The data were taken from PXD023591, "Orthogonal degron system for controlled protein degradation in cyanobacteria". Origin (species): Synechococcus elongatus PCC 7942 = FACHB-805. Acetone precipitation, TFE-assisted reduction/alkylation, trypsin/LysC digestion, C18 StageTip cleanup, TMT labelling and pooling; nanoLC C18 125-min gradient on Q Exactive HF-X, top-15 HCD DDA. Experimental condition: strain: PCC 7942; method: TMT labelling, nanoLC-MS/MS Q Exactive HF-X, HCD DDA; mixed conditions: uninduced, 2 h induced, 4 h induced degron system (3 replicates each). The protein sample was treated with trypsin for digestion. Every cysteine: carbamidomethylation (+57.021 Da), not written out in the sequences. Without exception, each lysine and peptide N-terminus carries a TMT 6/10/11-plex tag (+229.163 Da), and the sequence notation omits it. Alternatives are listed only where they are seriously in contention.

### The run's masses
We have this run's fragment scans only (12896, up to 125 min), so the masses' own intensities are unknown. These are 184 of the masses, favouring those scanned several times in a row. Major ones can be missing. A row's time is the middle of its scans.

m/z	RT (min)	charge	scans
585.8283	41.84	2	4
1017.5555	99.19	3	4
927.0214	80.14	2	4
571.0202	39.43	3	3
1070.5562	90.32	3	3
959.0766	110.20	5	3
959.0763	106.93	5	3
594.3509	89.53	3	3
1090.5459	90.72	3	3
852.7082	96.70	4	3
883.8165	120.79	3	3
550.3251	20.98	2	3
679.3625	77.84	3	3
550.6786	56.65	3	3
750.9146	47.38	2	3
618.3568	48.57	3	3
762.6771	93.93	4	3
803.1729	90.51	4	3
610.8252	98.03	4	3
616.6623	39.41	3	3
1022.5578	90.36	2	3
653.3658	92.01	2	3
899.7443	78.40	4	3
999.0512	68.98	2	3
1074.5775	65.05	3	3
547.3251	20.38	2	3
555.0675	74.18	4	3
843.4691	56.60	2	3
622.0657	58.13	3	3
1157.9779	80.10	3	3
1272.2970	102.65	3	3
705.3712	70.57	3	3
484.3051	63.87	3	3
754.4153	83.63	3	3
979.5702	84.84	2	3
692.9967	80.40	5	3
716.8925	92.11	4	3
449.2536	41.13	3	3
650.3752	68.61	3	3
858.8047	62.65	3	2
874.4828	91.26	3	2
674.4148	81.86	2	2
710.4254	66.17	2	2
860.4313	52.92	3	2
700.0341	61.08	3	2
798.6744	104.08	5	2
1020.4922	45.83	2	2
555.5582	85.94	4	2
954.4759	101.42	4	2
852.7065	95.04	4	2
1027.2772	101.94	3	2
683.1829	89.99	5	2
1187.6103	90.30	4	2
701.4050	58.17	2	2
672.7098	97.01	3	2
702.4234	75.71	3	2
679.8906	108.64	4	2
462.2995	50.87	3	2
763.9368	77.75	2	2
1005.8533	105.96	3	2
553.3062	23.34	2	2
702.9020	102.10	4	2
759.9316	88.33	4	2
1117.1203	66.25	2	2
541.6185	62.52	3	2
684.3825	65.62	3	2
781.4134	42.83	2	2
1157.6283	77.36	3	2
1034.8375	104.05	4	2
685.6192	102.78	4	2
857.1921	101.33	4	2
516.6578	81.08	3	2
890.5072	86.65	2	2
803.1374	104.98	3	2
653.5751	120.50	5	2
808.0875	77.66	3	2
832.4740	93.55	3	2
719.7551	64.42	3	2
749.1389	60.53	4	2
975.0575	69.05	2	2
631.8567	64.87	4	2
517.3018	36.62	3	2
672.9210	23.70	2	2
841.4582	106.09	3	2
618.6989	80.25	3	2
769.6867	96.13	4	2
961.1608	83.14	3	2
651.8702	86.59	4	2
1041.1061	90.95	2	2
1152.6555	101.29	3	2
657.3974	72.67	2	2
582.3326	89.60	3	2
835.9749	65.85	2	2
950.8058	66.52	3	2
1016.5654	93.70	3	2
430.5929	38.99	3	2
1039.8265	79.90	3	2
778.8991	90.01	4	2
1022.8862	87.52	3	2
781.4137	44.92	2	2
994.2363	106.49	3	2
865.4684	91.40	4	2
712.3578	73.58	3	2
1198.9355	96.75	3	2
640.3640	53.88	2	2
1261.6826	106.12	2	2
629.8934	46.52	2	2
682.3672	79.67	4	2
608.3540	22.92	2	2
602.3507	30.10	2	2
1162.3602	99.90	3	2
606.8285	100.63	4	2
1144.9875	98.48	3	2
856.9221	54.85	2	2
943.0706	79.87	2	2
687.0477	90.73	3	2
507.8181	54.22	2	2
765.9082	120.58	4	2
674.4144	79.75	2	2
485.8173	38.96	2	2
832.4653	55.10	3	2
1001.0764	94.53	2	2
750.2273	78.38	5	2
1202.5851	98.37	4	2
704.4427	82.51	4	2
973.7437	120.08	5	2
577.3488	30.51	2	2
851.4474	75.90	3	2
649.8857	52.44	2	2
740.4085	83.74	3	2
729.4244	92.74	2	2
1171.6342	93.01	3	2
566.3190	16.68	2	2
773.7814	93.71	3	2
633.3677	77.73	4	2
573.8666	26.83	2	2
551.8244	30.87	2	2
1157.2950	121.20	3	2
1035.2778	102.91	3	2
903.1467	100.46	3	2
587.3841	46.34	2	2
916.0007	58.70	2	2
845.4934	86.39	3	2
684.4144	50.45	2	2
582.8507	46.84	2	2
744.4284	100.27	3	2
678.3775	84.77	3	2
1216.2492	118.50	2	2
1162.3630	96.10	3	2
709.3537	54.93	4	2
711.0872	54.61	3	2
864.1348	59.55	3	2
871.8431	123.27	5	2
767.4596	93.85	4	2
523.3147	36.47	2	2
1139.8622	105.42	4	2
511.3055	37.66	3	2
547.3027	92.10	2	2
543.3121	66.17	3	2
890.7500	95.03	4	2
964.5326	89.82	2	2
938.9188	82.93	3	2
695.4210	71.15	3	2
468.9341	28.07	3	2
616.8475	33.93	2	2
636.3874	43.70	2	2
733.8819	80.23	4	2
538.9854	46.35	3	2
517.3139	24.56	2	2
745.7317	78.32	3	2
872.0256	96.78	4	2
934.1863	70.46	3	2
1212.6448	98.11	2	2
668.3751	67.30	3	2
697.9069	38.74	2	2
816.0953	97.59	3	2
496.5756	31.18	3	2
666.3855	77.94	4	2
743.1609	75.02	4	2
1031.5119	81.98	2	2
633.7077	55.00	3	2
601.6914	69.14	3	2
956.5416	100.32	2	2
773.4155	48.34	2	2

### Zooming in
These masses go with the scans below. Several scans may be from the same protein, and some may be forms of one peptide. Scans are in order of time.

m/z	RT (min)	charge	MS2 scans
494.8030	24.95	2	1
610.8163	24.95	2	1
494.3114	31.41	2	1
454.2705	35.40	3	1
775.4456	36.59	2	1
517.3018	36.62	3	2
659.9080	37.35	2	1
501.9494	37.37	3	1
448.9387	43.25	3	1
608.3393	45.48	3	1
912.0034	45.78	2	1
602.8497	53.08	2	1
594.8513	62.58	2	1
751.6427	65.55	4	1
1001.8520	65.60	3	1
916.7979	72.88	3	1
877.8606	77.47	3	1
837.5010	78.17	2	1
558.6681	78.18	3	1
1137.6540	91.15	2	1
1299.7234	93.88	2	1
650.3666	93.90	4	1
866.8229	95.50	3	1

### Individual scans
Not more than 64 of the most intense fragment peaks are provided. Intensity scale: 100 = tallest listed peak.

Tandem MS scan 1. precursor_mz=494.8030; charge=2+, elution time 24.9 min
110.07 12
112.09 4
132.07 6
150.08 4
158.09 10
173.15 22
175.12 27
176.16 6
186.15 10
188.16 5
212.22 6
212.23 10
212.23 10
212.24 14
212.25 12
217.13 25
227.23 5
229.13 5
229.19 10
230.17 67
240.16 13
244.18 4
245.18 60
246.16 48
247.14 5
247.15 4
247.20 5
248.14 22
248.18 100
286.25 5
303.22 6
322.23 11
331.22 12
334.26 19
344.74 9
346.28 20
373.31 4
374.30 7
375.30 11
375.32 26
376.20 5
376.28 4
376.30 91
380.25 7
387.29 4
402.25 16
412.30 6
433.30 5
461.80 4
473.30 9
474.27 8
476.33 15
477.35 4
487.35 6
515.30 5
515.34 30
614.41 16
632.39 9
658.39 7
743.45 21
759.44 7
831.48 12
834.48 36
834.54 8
Explained peaks: y1 +R = 175.12, y2 +A = 246.16, y4 +VE = 474.27, y6 +AI = 658.39, b1 +T = 331.22, b2 +A = 402.25, b3 +I = 515.34, b4 +V = 614.41, b5 +E = 743.45, y1-NH3 = 158.09, y2-NH3 = 229.13, a1 = 303.22, a3 = 487.35, R-NH3 immonium = 112.09, cleaved tag = 230.17
Candidates:
#1 TAIVEAR 99%

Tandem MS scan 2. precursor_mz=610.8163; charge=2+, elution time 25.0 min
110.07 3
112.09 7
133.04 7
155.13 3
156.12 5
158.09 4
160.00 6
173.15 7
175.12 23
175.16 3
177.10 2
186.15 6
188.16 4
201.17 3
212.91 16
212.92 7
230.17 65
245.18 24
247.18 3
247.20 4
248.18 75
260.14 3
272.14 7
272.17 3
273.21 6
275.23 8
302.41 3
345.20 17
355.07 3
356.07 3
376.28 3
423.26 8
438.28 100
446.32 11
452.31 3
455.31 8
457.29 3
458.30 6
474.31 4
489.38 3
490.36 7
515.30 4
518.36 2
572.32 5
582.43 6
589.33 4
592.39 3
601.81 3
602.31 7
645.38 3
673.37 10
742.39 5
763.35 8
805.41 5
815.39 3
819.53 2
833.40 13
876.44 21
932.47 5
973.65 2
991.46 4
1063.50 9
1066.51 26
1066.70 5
Explained peaks: y1 +R = 175.12, y7 = 763.35, y8 +L = 876.44, b1 +D = 345.20, b3 +LG = 515.30, b4 +G = 572.32, b5 +T = 673.37, b6 +C = 833.40, b7 +V = 932.47, y1-NH3 = 158.09, y2-NH3 = 272.14, b6-H2O = 815.39, a5 = 645.38, a6 = 805.41, precursor-H2O++ = 601.81, precursor-NH3++ = 602.31, R-NH3 immonium = 112.09, C(cam) immonium = 133.04, cleaved tag = 230.17
Candidates:
#1 DLGGTCVNR 99%

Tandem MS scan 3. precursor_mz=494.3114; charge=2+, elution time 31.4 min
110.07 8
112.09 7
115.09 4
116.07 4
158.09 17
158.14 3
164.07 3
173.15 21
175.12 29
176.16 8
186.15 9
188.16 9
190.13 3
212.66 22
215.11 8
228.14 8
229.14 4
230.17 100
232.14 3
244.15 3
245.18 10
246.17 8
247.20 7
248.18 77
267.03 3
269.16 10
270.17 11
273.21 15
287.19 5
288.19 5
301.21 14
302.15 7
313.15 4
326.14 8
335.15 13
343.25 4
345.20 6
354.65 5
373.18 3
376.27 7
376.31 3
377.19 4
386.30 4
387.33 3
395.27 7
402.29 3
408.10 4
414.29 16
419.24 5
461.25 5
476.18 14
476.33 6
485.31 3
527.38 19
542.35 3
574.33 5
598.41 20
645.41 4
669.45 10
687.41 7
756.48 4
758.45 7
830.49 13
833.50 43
Explained peaks: y1 +R = 175.12, y2 +G = 232.14, y5 +AAS = 461.25, y6 +L = 574.33, y7 +L = 687.41, b1 +A = 301.21, b2 +L = 414.29, b3 +L = 527.38, b4 +A = 598.41, b5 +A = 669.45, b6 +S = 756.48, y1-NH3 = 158.09, y2-NH3 = 215.11, y3-NH3 = 302.15, y4-NH3 = 373.18, a1 = 273.21, a2 = 386.30, precursor-H2O++ = 485.31, R-NH3 immonium = 112.09, cleaved tag = 230.17
Candidates:
#1 ALLAASGR 99%

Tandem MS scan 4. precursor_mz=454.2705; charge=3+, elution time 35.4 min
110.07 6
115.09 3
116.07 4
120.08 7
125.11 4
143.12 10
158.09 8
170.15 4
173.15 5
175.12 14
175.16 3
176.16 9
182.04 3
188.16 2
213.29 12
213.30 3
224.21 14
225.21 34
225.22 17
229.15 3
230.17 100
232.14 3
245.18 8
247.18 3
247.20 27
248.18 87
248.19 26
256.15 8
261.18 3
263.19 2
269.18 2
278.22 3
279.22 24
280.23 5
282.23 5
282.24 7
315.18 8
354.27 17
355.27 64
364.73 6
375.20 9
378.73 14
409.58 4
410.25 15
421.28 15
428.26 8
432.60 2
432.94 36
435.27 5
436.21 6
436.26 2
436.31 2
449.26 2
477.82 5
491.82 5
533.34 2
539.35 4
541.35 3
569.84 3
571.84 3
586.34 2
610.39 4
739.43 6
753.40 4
Explained peaks: y1 +R = 175.12, y2 +G = 232.14, b5++ = 378.73, b6++ +I = 435.27, b7++ +L = 491.82, y1-NH3 = 158.09, y3-CH4SO = 315.18, y4-CH4SO = 428.26, y5-CH4SO = 541.35, b3-NH3 = 539.35, b4-NH3 = 610.39, b5-NH3 = 739.43, precursor-CH4SO+++ = 432.94, cleaved tag = 230.17
Candidates:
#1 RLGAEILM(ox)GR 90%

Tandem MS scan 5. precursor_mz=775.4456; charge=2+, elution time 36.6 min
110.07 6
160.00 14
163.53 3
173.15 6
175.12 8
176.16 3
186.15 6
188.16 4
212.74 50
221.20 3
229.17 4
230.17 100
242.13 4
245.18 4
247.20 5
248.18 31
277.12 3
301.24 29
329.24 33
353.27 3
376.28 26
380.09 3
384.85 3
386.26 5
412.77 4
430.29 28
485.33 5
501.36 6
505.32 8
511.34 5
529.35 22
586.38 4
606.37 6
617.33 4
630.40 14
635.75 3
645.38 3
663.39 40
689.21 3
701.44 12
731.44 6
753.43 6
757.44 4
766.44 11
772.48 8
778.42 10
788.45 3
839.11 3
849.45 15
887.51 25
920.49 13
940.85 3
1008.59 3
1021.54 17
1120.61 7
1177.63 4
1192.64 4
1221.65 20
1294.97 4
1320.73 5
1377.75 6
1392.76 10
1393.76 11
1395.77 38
Explained peaks: y1 +K = 376.28, y2 +E = 505.32, y3 +T = 606.37, y4 +G = 663.39, y5 +D = 778.42, y6 +A = 849.45, y7 +A = 920.49, y8 +T = 1021.54, y9 +V = 1120.61, y10 +T = 1221.65, b1 +V = 329.24, b2 +T = 430.29, b3 +V = 529.35, b4 +T = 630.40, b5 +A = 701.44, b6 +A = 772.48, b7 +D = 887.51, y4-H2O = 645.38, b3-H2O = 511.34, a1 = 301.24, a3 = 501.36, precursor-H2O++ = 766.44, cleaved tag = 230.17
Candidates:
#1 VTVTAADGTEK 99%

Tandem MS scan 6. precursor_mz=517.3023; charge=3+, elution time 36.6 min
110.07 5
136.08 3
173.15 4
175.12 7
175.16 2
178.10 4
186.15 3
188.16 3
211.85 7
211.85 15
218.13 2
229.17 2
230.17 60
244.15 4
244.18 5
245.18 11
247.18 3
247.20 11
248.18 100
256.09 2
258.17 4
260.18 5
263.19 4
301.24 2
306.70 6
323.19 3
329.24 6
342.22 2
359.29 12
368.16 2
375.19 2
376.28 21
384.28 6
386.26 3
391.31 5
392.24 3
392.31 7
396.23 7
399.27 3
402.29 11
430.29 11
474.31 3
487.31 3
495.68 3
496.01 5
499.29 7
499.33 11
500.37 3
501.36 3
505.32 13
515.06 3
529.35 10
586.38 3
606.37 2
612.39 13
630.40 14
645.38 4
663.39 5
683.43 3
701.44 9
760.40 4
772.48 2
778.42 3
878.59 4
Same neutral mass as scan 5, at another charge and at about the same time. The peaks in common include that scan's b4, b5, b6, y1, y2, y3, y4 and y5.
Explained peaks: y1 +K = 376.28, y2 +E = 505.32, y3 +T = 606.37, y4 +G = 663.39, y5 +D = 778.42, b1 +V = 329.24, b2 +T = 430.29, b3 +V = 529.35, b4 +T = 630.40, b5 +A = 701.44, b6 +A = 772.48, y2-H2O = 487.31, y4-H2O = 645.38, y4-H2O++ = 323.19, y5-H2O = 760.40, b4-H2O = 612.39, b5-H2O = 683.43, a1 = 301.24, a2 = 402.29, a3 = 501.36, cleaved tag = 230.17
Candidates:
#1 VTVTAADGTEK 99%

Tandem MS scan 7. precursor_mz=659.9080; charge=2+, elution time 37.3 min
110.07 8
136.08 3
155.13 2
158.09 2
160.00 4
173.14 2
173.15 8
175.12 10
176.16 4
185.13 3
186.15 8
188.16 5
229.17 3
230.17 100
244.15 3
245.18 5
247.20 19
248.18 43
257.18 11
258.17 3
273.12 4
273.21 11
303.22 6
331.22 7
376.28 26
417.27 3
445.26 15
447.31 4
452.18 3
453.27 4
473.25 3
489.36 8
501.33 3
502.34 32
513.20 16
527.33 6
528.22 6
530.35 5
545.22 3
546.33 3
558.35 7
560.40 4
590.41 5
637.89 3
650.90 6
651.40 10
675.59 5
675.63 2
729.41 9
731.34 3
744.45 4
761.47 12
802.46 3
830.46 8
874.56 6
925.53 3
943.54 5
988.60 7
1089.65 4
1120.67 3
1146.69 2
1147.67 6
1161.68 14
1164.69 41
Explained peaks: y1 +K = 376.28, y2 +L = 489.36, y3 +T = 590.41, y5 +GN = 761.47, y6 +L = 874.56, y7 +N = 988.60, b1 +T = 331.22, b2 +N = 445.26, b3 +L = 558.35, b5 +GN = 729.41, b6 +T = 830.46, b7 +L = 943.54, y5-NH3 = 744.45, b7-H2O = 925.53, a1 = 303.22, a2 = 417.27, a3 = 530.35, a6 = 802.46, precursor-H2O++ = 650.90, precursor-NH3++ = 651.40, GNT internal = 273.12, cleaved tag = 230.17
Candidates:
#1 TNLGNTLK 99%

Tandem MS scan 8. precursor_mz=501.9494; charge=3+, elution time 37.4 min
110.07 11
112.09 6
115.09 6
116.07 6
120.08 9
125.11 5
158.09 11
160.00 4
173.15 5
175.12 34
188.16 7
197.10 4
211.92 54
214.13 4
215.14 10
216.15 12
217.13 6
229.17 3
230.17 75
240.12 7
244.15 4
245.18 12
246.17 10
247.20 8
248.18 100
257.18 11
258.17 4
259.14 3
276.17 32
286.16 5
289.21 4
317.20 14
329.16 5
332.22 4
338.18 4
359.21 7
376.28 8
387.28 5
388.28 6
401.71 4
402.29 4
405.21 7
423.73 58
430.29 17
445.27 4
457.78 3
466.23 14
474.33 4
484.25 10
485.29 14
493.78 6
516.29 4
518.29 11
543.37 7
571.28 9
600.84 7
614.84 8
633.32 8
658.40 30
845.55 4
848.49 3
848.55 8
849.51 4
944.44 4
Explained peaks: y1 +R = 175.12, y2 +T = 276.17, y3 +E = 405.21, y4 +I = 518.29, y5 +D = 633.32, y7++ +GR = 423.73, b1 +S = 317.20, b2 +L = 430.29, b3 +L = 543.37, b4 +D = 658.40, b7++ +GRD = 493.78, b9++ +IE = 614.84, y1-NH3 = 158.09, y2-NH3 = 259.14, y8-NH3 = 944.44, a1 = 289.21, a2 = 402.29, DGR internal = 329.16, R-NH3 immonium = 112.09, cleaved tag = 230.17
Candidates:
#1 SLLDGRDIETR 99%

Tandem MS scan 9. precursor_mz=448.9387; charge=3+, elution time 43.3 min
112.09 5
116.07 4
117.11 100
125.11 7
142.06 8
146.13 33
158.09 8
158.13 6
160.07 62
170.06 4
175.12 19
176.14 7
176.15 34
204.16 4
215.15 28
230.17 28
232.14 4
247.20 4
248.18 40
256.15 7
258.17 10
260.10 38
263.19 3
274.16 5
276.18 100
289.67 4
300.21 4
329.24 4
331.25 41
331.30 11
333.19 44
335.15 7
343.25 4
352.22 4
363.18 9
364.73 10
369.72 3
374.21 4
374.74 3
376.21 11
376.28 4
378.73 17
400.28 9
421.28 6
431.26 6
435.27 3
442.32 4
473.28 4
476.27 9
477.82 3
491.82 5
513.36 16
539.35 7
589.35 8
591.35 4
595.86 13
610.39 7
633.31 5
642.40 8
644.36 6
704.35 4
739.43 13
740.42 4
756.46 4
Against scan 4, the neutral mass is about 16.00 Da lighter. Recurring here: that scan's b5++, b6++, b7++, y1 and y2.
Explained peaks: y1 +R = 175.12, y2 +G = 232.14, y3 +M = 363.18, y4 +L = 476.27, y5 +I = 589.35, b5 = 756.46, b5++ = 378.73, b6++ +I = 435.27, b7++ +L = 491.82, y1-NH3 = 158.09, b3-NH3 = 539.35, b4-NH3 = 610.39, b5-NH3 = 739.43, R-NH3 immonium = 112.09, cleaved tag = 230.17
Candidates:
#1 RLGAEILMGR 90%

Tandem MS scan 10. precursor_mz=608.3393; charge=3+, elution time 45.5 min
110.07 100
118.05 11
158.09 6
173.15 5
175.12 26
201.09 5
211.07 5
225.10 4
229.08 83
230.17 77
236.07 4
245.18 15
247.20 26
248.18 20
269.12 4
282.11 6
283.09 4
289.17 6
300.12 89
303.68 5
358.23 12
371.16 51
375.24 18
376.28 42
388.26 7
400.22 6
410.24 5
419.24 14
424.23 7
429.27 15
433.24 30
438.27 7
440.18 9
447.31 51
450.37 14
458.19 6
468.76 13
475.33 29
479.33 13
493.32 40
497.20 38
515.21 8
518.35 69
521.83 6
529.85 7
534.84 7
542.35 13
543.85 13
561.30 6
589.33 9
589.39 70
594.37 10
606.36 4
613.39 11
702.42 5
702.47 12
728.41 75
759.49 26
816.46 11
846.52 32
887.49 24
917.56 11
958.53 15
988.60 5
Explained peaks: y1 +R = 175.12, y3 +TV = 375.24, y5 +VD = 589.33, y6 +L = 702.42, y7 +N = 816.46, y8 +A = 887.49, y9 +A = 958.53, b1 +Q = 358.23, b2 +A = 429.27, b3 +I = 542.35, b4 +A = 613.39, b5 +D = 728.41, b6++ +H = 433.24, b7++ +A = 468.76, b9++ +AN = 561.30, y1-NH3 = 158.09, y7-NH3++ = 400.22, b6-H2O++ = 424.23, H immonium = 110.07, cleaved tag = 230.17
Candidates:
#1 QAIADHAANLVDTVR 99%

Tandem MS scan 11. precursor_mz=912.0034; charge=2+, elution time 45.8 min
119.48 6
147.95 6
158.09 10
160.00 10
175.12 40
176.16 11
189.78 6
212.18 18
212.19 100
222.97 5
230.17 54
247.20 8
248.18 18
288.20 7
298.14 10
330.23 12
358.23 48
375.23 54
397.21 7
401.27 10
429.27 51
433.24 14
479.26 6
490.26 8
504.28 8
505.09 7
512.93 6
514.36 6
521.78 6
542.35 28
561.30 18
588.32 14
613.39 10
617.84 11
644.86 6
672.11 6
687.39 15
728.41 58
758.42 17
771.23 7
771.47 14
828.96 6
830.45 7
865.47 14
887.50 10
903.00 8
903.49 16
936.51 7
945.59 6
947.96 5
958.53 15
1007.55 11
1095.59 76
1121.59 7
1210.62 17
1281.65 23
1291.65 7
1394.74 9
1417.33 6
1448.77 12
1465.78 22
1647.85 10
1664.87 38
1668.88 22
Same neutral mass as scan 10, at another charge and at about the same time. The peaks in common include scan 10's b3, b4, b5, b9++, y1, y3, y8 and y9.
Explained peaks: y1 +R = 175.12, y3 +TV = 375.23, y4 +D = 490.26, y8 = 887.50, y9 +A = 958.53, y10 +H = 1095.59, y11 +D = 1210.62, y12 +A = 1281.65, y13 +I = 1394.74, y14 +A = 1465.78, b1 +Q = 358.23, b2 +A = 429.27, b3 +I = 542.35, b4 +A = 613.39, b5 +D = 728.41, b6 +H = 865.47, b7 +A = 936.51, b8 +A = 1007.55, b8++ = 504.28, b9 +N = 1121.59, b9++ = 561.30, b10++ +L = 617.84, b12 +VD = 1448.77, y1-NH3 = 158.09, a1 = 330.23, a2 = 401.27, a3 = 514.36, precursor-H2O++ = 903.00, precursor-NH3++ = 903.49, cleaved tag = 230.17
Candidates:
#1 QAIADHAANLVDTVR 99%

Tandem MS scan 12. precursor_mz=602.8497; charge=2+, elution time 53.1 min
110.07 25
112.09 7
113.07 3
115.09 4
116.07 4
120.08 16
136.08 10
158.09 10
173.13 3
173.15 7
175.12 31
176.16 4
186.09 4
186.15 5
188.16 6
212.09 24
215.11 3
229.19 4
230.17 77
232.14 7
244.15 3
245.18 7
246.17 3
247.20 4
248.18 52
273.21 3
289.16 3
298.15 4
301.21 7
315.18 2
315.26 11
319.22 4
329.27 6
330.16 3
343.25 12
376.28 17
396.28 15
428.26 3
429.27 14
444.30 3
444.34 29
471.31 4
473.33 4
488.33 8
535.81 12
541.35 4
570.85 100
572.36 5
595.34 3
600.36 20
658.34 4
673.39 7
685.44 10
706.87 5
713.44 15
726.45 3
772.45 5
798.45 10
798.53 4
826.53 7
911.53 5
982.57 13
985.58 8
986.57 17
Explained peaks: y1 +R = 175.12, y2 +G = 232.14, b1 +L = 343.25, b3 +GA = 471.31, b4 +E = 600.36, b5 +I = 713.44, b6 +L = 826.53, y1-NH3 = 158.09, y2-NH3 = 215.11, y3-CH4SO = 315.18, y4-CH4SO = 428.26, y5-CH4SO = 541.35, y8-CH4SO = 798.45, a1 = 315.26, a4 = 572.36, a5 = 685.44, a6 = 798.53, precursor-CH4SO++ = 570.85, R-NH3 immonium = 112.09, cleaved tag = 230.17
Candidates:
#1 LGAEILM(ox)GR 99%

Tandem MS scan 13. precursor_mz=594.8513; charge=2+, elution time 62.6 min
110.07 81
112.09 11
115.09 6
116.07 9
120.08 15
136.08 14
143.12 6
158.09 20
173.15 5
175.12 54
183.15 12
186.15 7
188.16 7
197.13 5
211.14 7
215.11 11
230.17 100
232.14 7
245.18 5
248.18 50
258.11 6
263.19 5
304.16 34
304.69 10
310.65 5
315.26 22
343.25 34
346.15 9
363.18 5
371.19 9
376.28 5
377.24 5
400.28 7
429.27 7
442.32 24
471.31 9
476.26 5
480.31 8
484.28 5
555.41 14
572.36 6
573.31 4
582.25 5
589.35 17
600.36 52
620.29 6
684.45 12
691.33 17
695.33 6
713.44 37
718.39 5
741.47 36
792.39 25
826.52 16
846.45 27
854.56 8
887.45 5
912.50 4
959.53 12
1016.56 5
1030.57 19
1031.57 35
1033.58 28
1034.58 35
Relative to scan 12, this peptide measures about 16.00 Da lighter. Shared peaks include that scan's b1, b3, b4, b5, b6, y1 and y2.
Explained peaks: y1 +R = 175.12, y2 +G = 232.14, y3 +M = 363.18, y4 +L = 476.26, y5 +I = 589.35, y6 +E = 718.39, y8 +GA = 846.45, b1 +L = 343.25, b2 +G = 400.28, b3 +A = 471.31, b4 +E = 600.36, b5 +I = 713.44, b6 +L = 826.52, y1-NH3 = 158.09, y2-NH3 = 215.11, y3-NH3 = 346.15, a1 = 315.26, a4 = 572.36, GAE internal = 258.11, GAEI internal = 371.19, R-NH3 immonium = 112.09, cleaved tag = 230.17
Candidates:
#1 LGAEILMGR 99%

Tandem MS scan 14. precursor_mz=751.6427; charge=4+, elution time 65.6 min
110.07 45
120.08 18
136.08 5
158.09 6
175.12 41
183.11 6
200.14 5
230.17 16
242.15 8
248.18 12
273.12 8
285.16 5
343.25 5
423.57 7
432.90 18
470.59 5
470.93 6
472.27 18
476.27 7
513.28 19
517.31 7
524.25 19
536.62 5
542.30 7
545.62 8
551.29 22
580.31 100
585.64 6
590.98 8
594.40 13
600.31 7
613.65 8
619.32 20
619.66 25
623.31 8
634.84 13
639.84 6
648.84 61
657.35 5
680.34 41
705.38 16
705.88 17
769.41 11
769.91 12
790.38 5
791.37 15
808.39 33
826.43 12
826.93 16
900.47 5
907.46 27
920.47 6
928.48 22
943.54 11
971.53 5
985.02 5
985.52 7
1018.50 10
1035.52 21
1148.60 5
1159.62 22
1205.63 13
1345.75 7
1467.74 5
Explained peaks: y1 +R = 175.12, y4 +SFD = 524.25, y5 +V = 623.31, y6 +G = 680.34, y7 +Q = 808.39, y8 +V = 907.46, y9 +Q = 1035.52, y10 +I = 1148.60, y11 +G = 1205.63, b6 = 943.54, b6++ = 472.27, b8 +TD = 1159.62, b8++ = 580.31, b9++ +H = 648.84, b9+++ = 432.90, b10++ +L = 705.38, b10+++ = 470.59, b11++ +Q = 769.41, b11+++ = 513.28, b12++ +N = 826.43, b12+++ = 551.29, b13+++ +F = 600.31, b14++ +G = 928.48, b14+++ = 619.32, b15++ +I = 985.02, y1-NH3 = 158.09, y2-NH3 = 273.12, y7-H2O = 790.38, y7-NH3 = 791.37, y9-NH3 = 1018.50, b9-H2O++ = 639.84, LQ internal = 242.15, VQG internal = 285.16, H immonium = 110.07, F immonium = 120.08, cleaved tag = 230.17, b10+++ iso1 = 470.93, b14+++ iso1 = 619.66, b10++ iso1 = 705.88, b11++ iso1 = 769.91, b12++ iso1 = 826.93, b15++ iso1 = 985.52
Candidates:
#1 VREITDTDHLQNFGIQVQGVSFDR 99%

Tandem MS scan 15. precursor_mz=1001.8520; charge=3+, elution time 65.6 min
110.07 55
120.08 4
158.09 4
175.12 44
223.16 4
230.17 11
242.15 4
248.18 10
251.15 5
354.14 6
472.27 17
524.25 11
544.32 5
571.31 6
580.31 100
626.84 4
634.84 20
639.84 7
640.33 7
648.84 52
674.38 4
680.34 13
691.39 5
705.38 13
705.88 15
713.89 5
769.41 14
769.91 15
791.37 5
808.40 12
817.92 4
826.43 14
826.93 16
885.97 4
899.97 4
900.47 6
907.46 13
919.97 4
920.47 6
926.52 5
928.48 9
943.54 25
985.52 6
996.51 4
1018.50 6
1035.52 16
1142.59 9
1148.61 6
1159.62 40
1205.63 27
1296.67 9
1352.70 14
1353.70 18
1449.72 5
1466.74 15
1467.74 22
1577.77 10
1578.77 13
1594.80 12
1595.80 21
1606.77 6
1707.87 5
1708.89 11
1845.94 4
The same neutral mass as scan 14, at another charge and at about the same time. Shared peaks include scan 14's y1, y4, y6, y7, y8, y9, y10 and y11.
Explained peaks: y1 +R = 175.12, y4 +SFD = 524.25, y6 +GV = 680.34, y7 +Q = 808.40, y8 +V = 907.46, y9 +Q = 1035.52, y10 +I = 1148.61, y11 +G = 1205.63, y12 +F = 1352.70, y13 +N = 1466.74, y14 +Q = 1594.80, y15 +L = 1707.87, b6 = 943.54, b6++ = 472.27, b8 +TD = 1159.62, b8++ = 580.31, b9 +H = 1296.67, b9++ = 648.84, b10++ +L = 705.38, b11++ +Q = 769.41, b12++ +N = 826.43, b13++ +F = 899.97, b14++ +G = 928.48, y1-NH3 = 158.09, y7-NH3 = 791.37, y9-NH3 = 1018.50, y13-NH3 = 1449.72, y14-NH3 = 1577.77, b6-NH3 = 926.52, b8-NH3 = 1142.59, b8-H2O++ = 571.31, b9-H2O++ = 639.84, b9-NH3++ = 640.33, b12-NH3++ = 817.92, b14-NH3++ = 919.97, HL-CO internal = 223.16, LQ internal = 242.15, HL internal = 251.15, TDH internal = 354.14, H immonium = 110.07, F immonium = 120.08, cleaved tag = 230.17, b10++ iso1 = 705.88, b11++ iso1 = 769.91, b12++ iso1 = 826.93, b13++ iso1 = 900.47, b14-NH3++ iso1 = 920.47, y12 iso1 = 1353.70, y13 iso1 = 1467.74, y14-NH3 iso1 = 1578.77, y14 iso1 = 1595.80
Candidates:
#1 VREITDTDHLQNFGIQVQGVSFDR 99%

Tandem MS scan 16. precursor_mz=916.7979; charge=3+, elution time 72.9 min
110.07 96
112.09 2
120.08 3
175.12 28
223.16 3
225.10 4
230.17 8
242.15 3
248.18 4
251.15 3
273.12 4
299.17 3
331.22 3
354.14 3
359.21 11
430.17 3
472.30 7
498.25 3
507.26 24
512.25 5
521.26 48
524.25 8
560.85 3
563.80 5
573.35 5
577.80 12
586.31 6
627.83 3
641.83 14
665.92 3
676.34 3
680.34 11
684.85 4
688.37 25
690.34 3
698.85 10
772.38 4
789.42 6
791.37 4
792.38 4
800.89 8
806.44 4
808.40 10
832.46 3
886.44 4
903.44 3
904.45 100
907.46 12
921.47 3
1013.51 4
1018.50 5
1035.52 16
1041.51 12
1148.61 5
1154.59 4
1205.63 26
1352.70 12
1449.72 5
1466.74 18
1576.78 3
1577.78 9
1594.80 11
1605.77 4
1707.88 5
Compared with scan 15, the neutral mass is about 255.16 Da lighter. The peaks in common include that scan's y8, y9, y10, y11, y12, y13, y14 and y15. Moved by the same mass, divided by the ion's charge: scan 15's b6 to 688.37 (b4 here), b8 to 904.45 (b6 here), b9 to 1041.51 (b7 here), b9++ to 521.26 (b7++ here), b10++ to 577.80 (b8++ here).
Explained peaks: y1 +R = 175.12, y4 +SFD = 524.25, y6 +GV = 680.34, y7 +Q = 808.40, y8 +V = 907.46, y9 +Q = 1035.52, y10 +I = 1148.61, y11 +G = 1205.63, y12 +F = 1352.70, y13 +N = 1466.74, y14 +Q = 1594.80, y15 +L = 1707.88, b1 +E = 359.21, b2 +I = 472.30, b3 +T = 573.35, b4 +D = 688.37, b5 +T = 789.42, b6 +D = 904.45, b7 +H = 1041.51, b7++ = 521.26, b8 +L = 1154.59, b8++ = 577.80, b9++ +Q = 641.83, b10++ +N = 698.85, b11++ +F = 772.38, b12++ +G = 800.89, b14++ +IQ = 921.47, y2-NH3 = 273.12, y7-NH3 = 791.37, y9-NH3 = 1018.50, y13-NH3 = 1449.72, y14-H2O = 1576.78, y14-NH3 = 1577.78, b6-H2O = 886.44, b7-H2O++ = 512.25, b10-NH3++ = 690.34, b12-NH3++ = 792.38, a1 = 331.22, a7 = 1013.51, HL-CO internal = 223.16, LQ internal = 242.15, HL internal = 251.15, GIQ internal = 299.17, TDH internal = 354.14, H immonium = 110.07, R-NH3 immonium = 112.09, F immonium = 120.08, cleaved tag = 230.17
Candidates:
#1 EITDTDHLQNFGIQVQGVSFDR 99%

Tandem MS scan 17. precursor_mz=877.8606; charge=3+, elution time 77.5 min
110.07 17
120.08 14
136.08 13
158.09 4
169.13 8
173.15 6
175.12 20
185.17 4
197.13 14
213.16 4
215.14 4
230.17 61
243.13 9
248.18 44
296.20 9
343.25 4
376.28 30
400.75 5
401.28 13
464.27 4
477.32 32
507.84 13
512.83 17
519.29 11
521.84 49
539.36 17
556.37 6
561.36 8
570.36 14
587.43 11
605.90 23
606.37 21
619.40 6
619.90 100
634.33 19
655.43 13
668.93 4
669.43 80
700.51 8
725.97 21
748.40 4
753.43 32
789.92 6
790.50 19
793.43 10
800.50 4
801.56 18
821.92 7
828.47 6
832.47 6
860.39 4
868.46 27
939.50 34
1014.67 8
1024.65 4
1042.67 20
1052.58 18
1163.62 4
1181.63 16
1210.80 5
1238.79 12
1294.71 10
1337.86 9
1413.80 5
Explained peaks: y1 +K = 376.28, y2 +T = 477.32, y3 +E = 606.37, y4 +F = 753.43, y5 +D = 868.46, y6 +A = 939.50, y7 +L = 1052.58, y8 +E = 1181.63, y9 +I = 1294.71, b1 +K = 587.43, b2 +I = 700.51, b3 +T = 801.56, b3++ = 401.28, b6 +PGS = 1042.67, b6++ = 521.84, b7++ +P = 570.36, b8 +V = 1238.79, b8++ = 619.90, b9 +V = 1337.86, b9++ = 669.43, b10++ +I = 725.97, b11++ +E = 790.50, y8-H2O = 1163.62, b6-H2O = 1024.65, b6-H2O++ = 512.83, b7-H2O++ = 561.36, a6 = 1014.67, a8 = 1210.80, PV-CO internal = 169.13, VI-CO internal = 185.17, PV internal = 197.13, VI internal = 213.16, IT internal = 215.14, IE internal = 243.13, PVV internal = 296.20, F immonium = 120.08, cleaved tag = 230.17
Candidates:
#1 KITPGSPVVIELADFETK 99%

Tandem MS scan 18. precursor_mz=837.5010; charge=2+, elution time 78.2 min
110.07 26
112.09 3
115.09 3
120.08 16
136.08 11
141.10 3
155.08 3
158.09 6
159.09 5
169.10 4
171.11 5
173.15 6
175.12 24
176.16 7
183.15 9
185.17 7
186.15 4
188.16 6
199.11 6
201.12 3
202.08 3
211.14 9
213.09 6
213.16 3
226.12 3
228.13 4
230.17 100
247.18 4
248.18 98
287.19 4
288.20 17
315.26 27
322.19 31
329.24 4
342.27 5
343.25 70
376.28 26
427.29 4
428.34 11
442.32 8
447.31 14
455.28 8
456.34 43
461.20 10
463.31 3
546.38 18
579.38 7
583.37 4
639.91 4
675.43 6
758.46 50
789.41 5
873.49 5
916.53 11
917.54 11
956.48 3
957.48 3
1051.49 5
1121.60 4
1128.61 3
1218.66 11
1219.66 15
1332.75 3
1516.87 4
Explained peaks: y1 +K = 376.28, y2 +A = 447.31, y3 +V = 546.38, y5 +PD = 758.46, y6 +D = 873.49, y8 +TF = 1121.60, y9 +P = 1218.66, b1 +L = 343.25, b2 +L = 456.34, b6 = 916.53, b8 +PD = 1128.61, a1 = 315.26, a2 = 428.34, PTFD internal = 461.20, F immonium = 120.08, cleaved tag = 230.17, b6 iso1 = 917.54, y9 iso1 = 1219.66
Candidates:
#1 LLPTFDPDVAK 99%

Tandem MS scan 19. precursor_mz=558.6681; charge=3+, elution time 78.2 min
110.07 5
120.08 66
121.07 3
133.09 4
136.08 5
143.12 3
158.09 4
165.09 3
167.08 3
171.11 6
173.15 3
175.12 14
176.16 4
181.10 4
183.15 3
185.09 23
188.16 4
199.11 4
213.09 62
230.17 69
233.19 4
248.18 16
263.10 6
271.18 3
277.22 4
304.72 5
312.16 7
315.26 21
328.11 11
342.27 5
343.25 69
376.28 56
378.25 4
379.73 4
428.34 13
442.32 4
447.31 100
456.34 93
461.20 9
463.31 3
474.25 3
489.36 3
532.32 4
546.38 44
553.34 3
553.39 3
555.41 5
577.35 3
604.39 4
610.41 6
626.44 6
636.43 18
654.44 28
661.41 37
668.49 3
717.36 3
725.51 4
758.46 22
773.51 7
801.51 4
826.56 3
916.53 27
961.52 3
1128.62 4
Same neutral mass as scan 18, in a different charge state and at about the same time. Recurring here: scan 18's b1, b2, b6, b8, y1, y2, y3 and y5.
Explained peaks: y1 +K = 376.28, y2 +A = 447.31, y3 +V = 546.38, y4 +D = 661.41, y5 +P = 758.46, y5++ = 379.73, b1 +L = 343.25, b2 +L = 456.34, b3 +P = 553.39, b4 +T = 654.44, b5 +F = 801.51, b6 +D = 916.53, b8 +PD = 1128.62, b4-H2O = 636.43, a1 = 315.26, a2 = 428.34, a4 = 626.44, a5 = 773.51, VA-CO internal = 143.12, VA internal = 171.11, PT-H2O internal = 181.10, DP-CO internal = 185.09, PT internal = 199.11, DP internal = 213.09, FD internal = 263.10, PDV internal = 312.16, DPD internal = 328.11, PTFD internal = 461.20, F immonium = 120.08, cleaved tag = 230.17
Candidates:
#1 LLPTFDPDVAK 99%

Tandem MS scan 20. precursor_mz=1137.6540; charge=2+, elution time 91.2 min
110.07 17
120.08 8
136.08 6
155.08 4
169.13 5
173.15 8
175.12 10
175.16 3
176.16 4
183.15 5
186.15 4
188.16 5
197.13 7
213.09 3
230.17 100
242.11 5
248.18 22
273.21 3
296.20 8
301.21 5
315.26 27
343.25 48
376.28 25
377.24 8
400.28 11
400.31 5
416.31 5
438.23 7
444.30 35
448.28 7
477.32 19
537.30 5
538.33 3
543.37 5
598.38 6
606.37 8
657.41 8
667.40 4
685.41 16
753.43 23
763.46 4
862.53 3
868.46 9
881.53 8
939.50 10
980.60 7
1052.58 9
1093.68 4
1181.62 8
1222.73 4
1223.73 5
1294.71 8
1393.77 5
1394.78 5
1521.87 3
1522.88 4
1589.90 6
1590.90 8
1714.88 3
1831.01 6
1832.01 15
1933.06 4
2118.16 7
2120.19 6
Compared with scan 17, this peptide measures about 357.27 Da lighter. Shared peaks include scan 17's y2, y3, y4, y5, y6, y7, y8 and y9. Moved by the same mass: scan 17's b2 to 343.25 (b1 here), b3 to 444.30 (b2 here), b6 to 685.41 (b5 here), b8 to 881.53 (b7 here), b9 to 980.60 (b8 here).
Explained peaks: y1 +K = 376.28, y2 +T = 477.32, y3 +E = 606.37, y4 +F = 753.43, y5 +D = 868.46, y6 +A = 939.50, y7 +L = 1052.58, y8 +E = 1181.62, y9 +I = 1294.71, y10 +V = 1393.77, y12 +PV = 1589.90, y15 +PGS = 1831.01, b1 +I = 343.25, b2 +T = 444.30, b4 +PG = 598.38, b5 +S = 685.41, b7 +PV = 881.53, b8 +V = 980.60, b9 +I = 1093.68, b10 +E = 1222.73, b13 +LAD = 1521.87, b5-H2O = 667.40, a1 = 315.26, a2 = 416.31, a5 = 657.41, PG internal = 155.08, PV-CO internal = 169.13, PV internal = 197.13, PGS internal = 242.11, PVV internal = 296.20, PGSPV internal = 438.23, PGSPVV internal = 537.30, F immonium = 120.08, cleaved tag = 230.17, b10 iso1 = 1223.73, y10 iso1 = 1394.78, b13 iso1 = 1522.88, y12 iso1 = 1590.90
Candidates:
#1 ITPGSPVVIELADFETK 99%

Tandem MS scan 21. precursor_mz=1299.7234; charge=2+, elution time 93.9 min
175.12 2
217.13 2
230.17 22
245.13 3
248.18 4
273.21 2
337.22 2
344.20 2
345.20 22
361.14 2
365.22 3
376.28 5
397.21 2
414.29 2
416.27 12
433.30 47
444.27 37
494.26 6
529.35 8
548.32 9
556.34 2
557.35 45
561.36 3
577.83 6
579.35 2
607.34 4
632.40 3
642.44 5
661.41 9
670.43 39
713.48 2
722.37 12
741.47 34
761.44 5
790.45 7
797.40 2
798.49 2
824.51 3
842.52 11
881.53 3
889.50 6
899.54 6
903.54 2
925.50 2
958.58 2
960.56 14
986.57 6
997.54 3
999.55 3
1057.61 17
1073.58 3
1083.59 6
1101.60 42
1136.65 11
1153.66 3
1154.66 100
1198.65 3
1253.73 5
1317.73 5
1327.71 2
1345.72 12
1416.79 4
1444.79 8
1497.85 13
Explained peaks: y1 +K = 376.28, y2 +G = 433.30, y3 +D = 548.32, y4 +I = 661.41, y5 +E = 790.45, y6 +I = 903.54, y7 +G = 960.56, y8 +P = 1057.61, y9 +P = 1154.66, y10 +V = 1253.73, y12 +PF = 1497.85, b1 +D = 345.20, b2 +V = 444.27, b3 +I = 557.35, b4 +L = 670.43, b5 +A = 741.47, b6 +T = 842.52, b7 +G = 899.54, b8 +S = 986.57, b9 +D = 1101.60, b10 +P = 1198.65, b11 +F = 1345.72, b12 +V = 1444.79, y9-H2O = 1136.65, b6-H2O = 824.51, b7-H2O = 881.53, b9-H2O = 1083.59, b11-H2O = 1327.71, a2 = 416.27, a3 = 529.35, a4 = 642.44, a5 = 713.48, a8 = 958.58, a11 = 1317.73, a12 = 1416.79, PF-CO internal = 217.13, PF internal = 245.13, PFV internal = 344.20, TGSD internal = 361.14, PPGI internal = 365.22, PGIE internal = 397.21, PPGIE internal = 494.26, PPGIEI internal = 607.34, cleaved tag = 230.17
Candidates:
#1 DVILATGSDPFVPPGIEIDGK 99%

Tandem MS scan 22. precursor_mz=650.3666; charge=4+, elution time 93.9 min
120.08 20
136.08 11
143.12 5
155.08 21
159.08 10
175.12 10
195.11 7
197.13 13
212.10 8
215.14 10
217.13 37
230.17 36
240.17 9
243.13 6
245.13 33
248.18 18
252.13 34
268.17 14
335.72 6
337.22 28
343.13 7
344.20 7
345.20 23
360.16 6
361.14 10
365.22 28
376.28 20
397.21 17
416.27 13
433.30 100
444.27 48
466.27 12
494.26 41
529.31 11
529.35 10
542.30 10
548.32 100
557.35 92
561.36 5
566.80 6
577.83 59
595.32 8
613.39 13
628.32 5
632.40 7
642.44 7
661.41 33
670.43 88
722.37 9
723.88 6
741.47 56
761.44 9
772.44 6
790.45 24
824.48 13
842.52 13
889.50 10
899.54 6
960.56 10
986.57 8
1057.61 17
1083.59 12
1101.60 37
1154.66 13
The same neutral mass as scan 21, in a different charge state and at about the same time. Shared peaks include that scan's y1, y2, y3, y4, y5, y7, y8 and y9.
Explained peaks: y1 +K = 376.28, y2 +G = 433.30, y3 +D = 548.32, y4 +I = 661.41, y5 +E = 790.45, y7 +GI = 960.56, y8 +P = 1057.61, y8++ = 529.31, y9 +P = 1154.66, y9++ = 577.83, b1 +D = 345.20, b2 +V = 444.27, b3 +I = 557.35, b4 +L = 670.43, b5 +A = 741.47, b6 +T = 842.52, b7 +G = 899.54, b8 +S = 986.57, b9 +D = 1101.60, y5-H2O = 772.44, b9-H2O = 1083.59, a2 = 416.27, a3 = 529.35, a4 = 642.44, PG internal = 155.08, TG internal = 159.08, PP internal = 195.11, VP internal = 197.13, IE-CO internal = 215.14, PF-CO internal = 217.13, IE internal = 243.13, PF internal = 245.13, PPG internal = 252.13, PGI internal = 268.17, PFV internal = 344.20, DPF internal = 360.16, TGSD internal = 361.14, PPGI internal = 365.22, PGIE internal = 397.21, PPGIE internal = 494.26, PFVPPG internal = 595.32, F immonium = 120.08, cleaved tag = 230.17
Candidates:
#1 DVILATGSDPFVPPGIEIDGK 99%

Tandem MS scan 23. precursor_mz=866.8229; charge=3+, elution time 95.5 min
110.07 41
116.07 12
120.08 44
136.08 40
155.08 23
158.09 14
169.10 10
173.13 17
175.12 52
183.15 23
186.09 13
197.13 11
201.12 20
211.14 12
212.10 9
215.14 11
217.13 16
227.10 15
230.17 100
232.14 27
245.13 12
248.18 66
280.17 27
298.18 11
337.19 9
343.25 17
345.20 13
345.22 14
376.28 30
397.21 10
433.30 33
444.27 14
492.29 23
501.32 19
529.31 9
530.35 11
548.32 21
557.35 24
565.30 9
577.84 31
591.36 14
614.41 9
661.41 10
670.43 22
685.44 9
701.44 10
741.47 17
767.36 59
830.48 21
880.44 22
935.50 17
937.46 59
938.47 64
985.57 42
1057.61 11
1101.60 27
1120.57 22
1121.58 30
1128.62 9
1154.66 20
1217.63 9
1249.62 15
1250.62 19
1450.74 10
Same neutral mass as scan 22, in a different charge state, but 2 min later. Recurring here: that scan's y1, y2, y3, y4, y8, y8++, y9 and y9++.
Explained peaks: y1 +K = 376.28, y2 +G = 433.30, y3 +D = 548.32, y4 +I = 661.41, y8 = 1057.61, y8++ = 529.31, y9 +P = 1154.66, y9++ = 577.84, b1 +D = 345.20, b2 +V = 444.27, b3 +I = 557.35, b4 +L = 670.43, b5 +A = 741.47, b9 = 1101.60, PGIE internal = 397.21, F immonium = 120.08, cleaved tag = 230.17
Candidates:
#1 DVILATGSDPFVPPGIEIDGK 99%
Likely co-fragmented peptide: FGMSDLGPLSLEGQSQEVFLGR [z=3] - y1 = 175.12, y2 = 232.14, y3 = 345.22, y4 = 492.29, b3 = 565.30, y5 = 591.36, b5 = 767.36, b6 = 880.44, y8 = 935.50, b7 = 937.46, y10 = 1120.57, y11 = 1249.62

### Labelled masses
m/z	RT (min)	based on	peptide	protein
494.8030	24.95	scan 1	TAIVEAR	Dihydrolipoyl dehydrogenase (Q31NZ1)
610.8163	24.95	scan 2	DLGGTCVNR	Dihydrolipoyl dehydrogenase (Q31NZ1)
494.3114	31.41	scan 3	ALLAASGR	Dihydrolipoyl dehydrogenase (Q31NZ1)
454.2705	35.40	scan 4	RLGAEILM(ox)GR	Dihydrolipoyl dehydrogenase (Q31NZ1)
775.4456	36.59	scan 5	VTVTAADGTEK	Dihydrolipoyl dehydrogenase (Q31NZ1)
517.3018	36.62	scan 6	VTVTAADGTEK	Dihydrolipoyl dehydrogenase (Q31NZ1)
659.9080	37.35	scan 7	TNLGNTLK	Dihydrolipoyl dehydrogenase (Q31NZ1)
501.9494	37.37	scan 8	SLLDGRDIETR	Dihydrolipoyl dehydrogenase (Q31NZ1)
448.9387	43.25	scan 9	RLGAEILMGR	Dihydrolipoyl dehydrogenase (Q31NZ1)
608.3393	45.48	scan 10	QAIADHAANLVDTVR	Dihydrolipoyl dehydrogenase (Q31NZ1)
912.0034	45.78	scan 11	QAIADHAANLVDTVR	Dihydrolipoyl dehydrogenase (Q31NZ1)
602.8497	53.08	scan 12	LGAEILM(ox)GR	Dihydrolipoyl dehydrogenase (Q31NZ1)
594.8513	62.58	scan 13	LGAEILMGR	Dihydrolipoyl dehydrogenase (Q31NZ1)
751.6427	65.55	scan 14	VREITDTDHLQNFGIQVQGVSFDR	Dihydrolipoyl dehydrogenase (Q31NZ1)
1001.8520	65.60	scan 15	VREITDTDHLQNFGIQVQGVSFDR	Dihydrolipoyl dehydrogenase (Q31NZ1)
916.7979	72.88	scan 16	EITDTDHLQNFGIQVQGVSFDR	Dihydrolipoyl dehydrogenase (Q31NZ1)
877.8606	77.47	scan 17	KITPGSPVVIELADFETK	Dihydrolipoyl dehydrogenase (Q31NZ1)
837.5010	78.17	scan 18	LLPTFDPDVAK	Dihydrolipoyl dehydrogenase (Q31NZ1)
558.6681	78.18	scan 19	LLPTFDPDVAK	Dihydrolipoyl dehydrogenase (Q31NZ1)
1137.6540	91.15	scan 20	ITPGSPVVIELADFETK	Dihydrolipoyl dehydrogenase (Q31NZ1)
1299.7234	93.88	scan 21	DVILATGSDPFVPPGIEIDGK	Dihydrolipoyl dehydrogenase (Q31NZ1)
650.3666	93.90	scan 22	DVILATGSDPFVPPGIEIDGK	Dihydrolipoyl dehydrogenase (Q31NZ1)
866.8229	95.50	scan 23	DVILATGSDPFVPPGIEIDGK	Dihydrolipoyl dehydrogenase (Q31NZ1)

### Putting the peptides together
- Scans 1, 2, 3, 4, 5, 6, 7, 8, 9, 10, 11, 12, 13, 14, 15, 16, 17, 18, 19, 20, 21, 22 and 23: 15 peptides of Dihydrolipoyl dehydrogenase (Synpcc7942_1198, Q31NZ1). These scans cover residues 32-47, 54-118, 127-137, 143-163, 213-223, 228-238 and 245-262 of its 479 residues.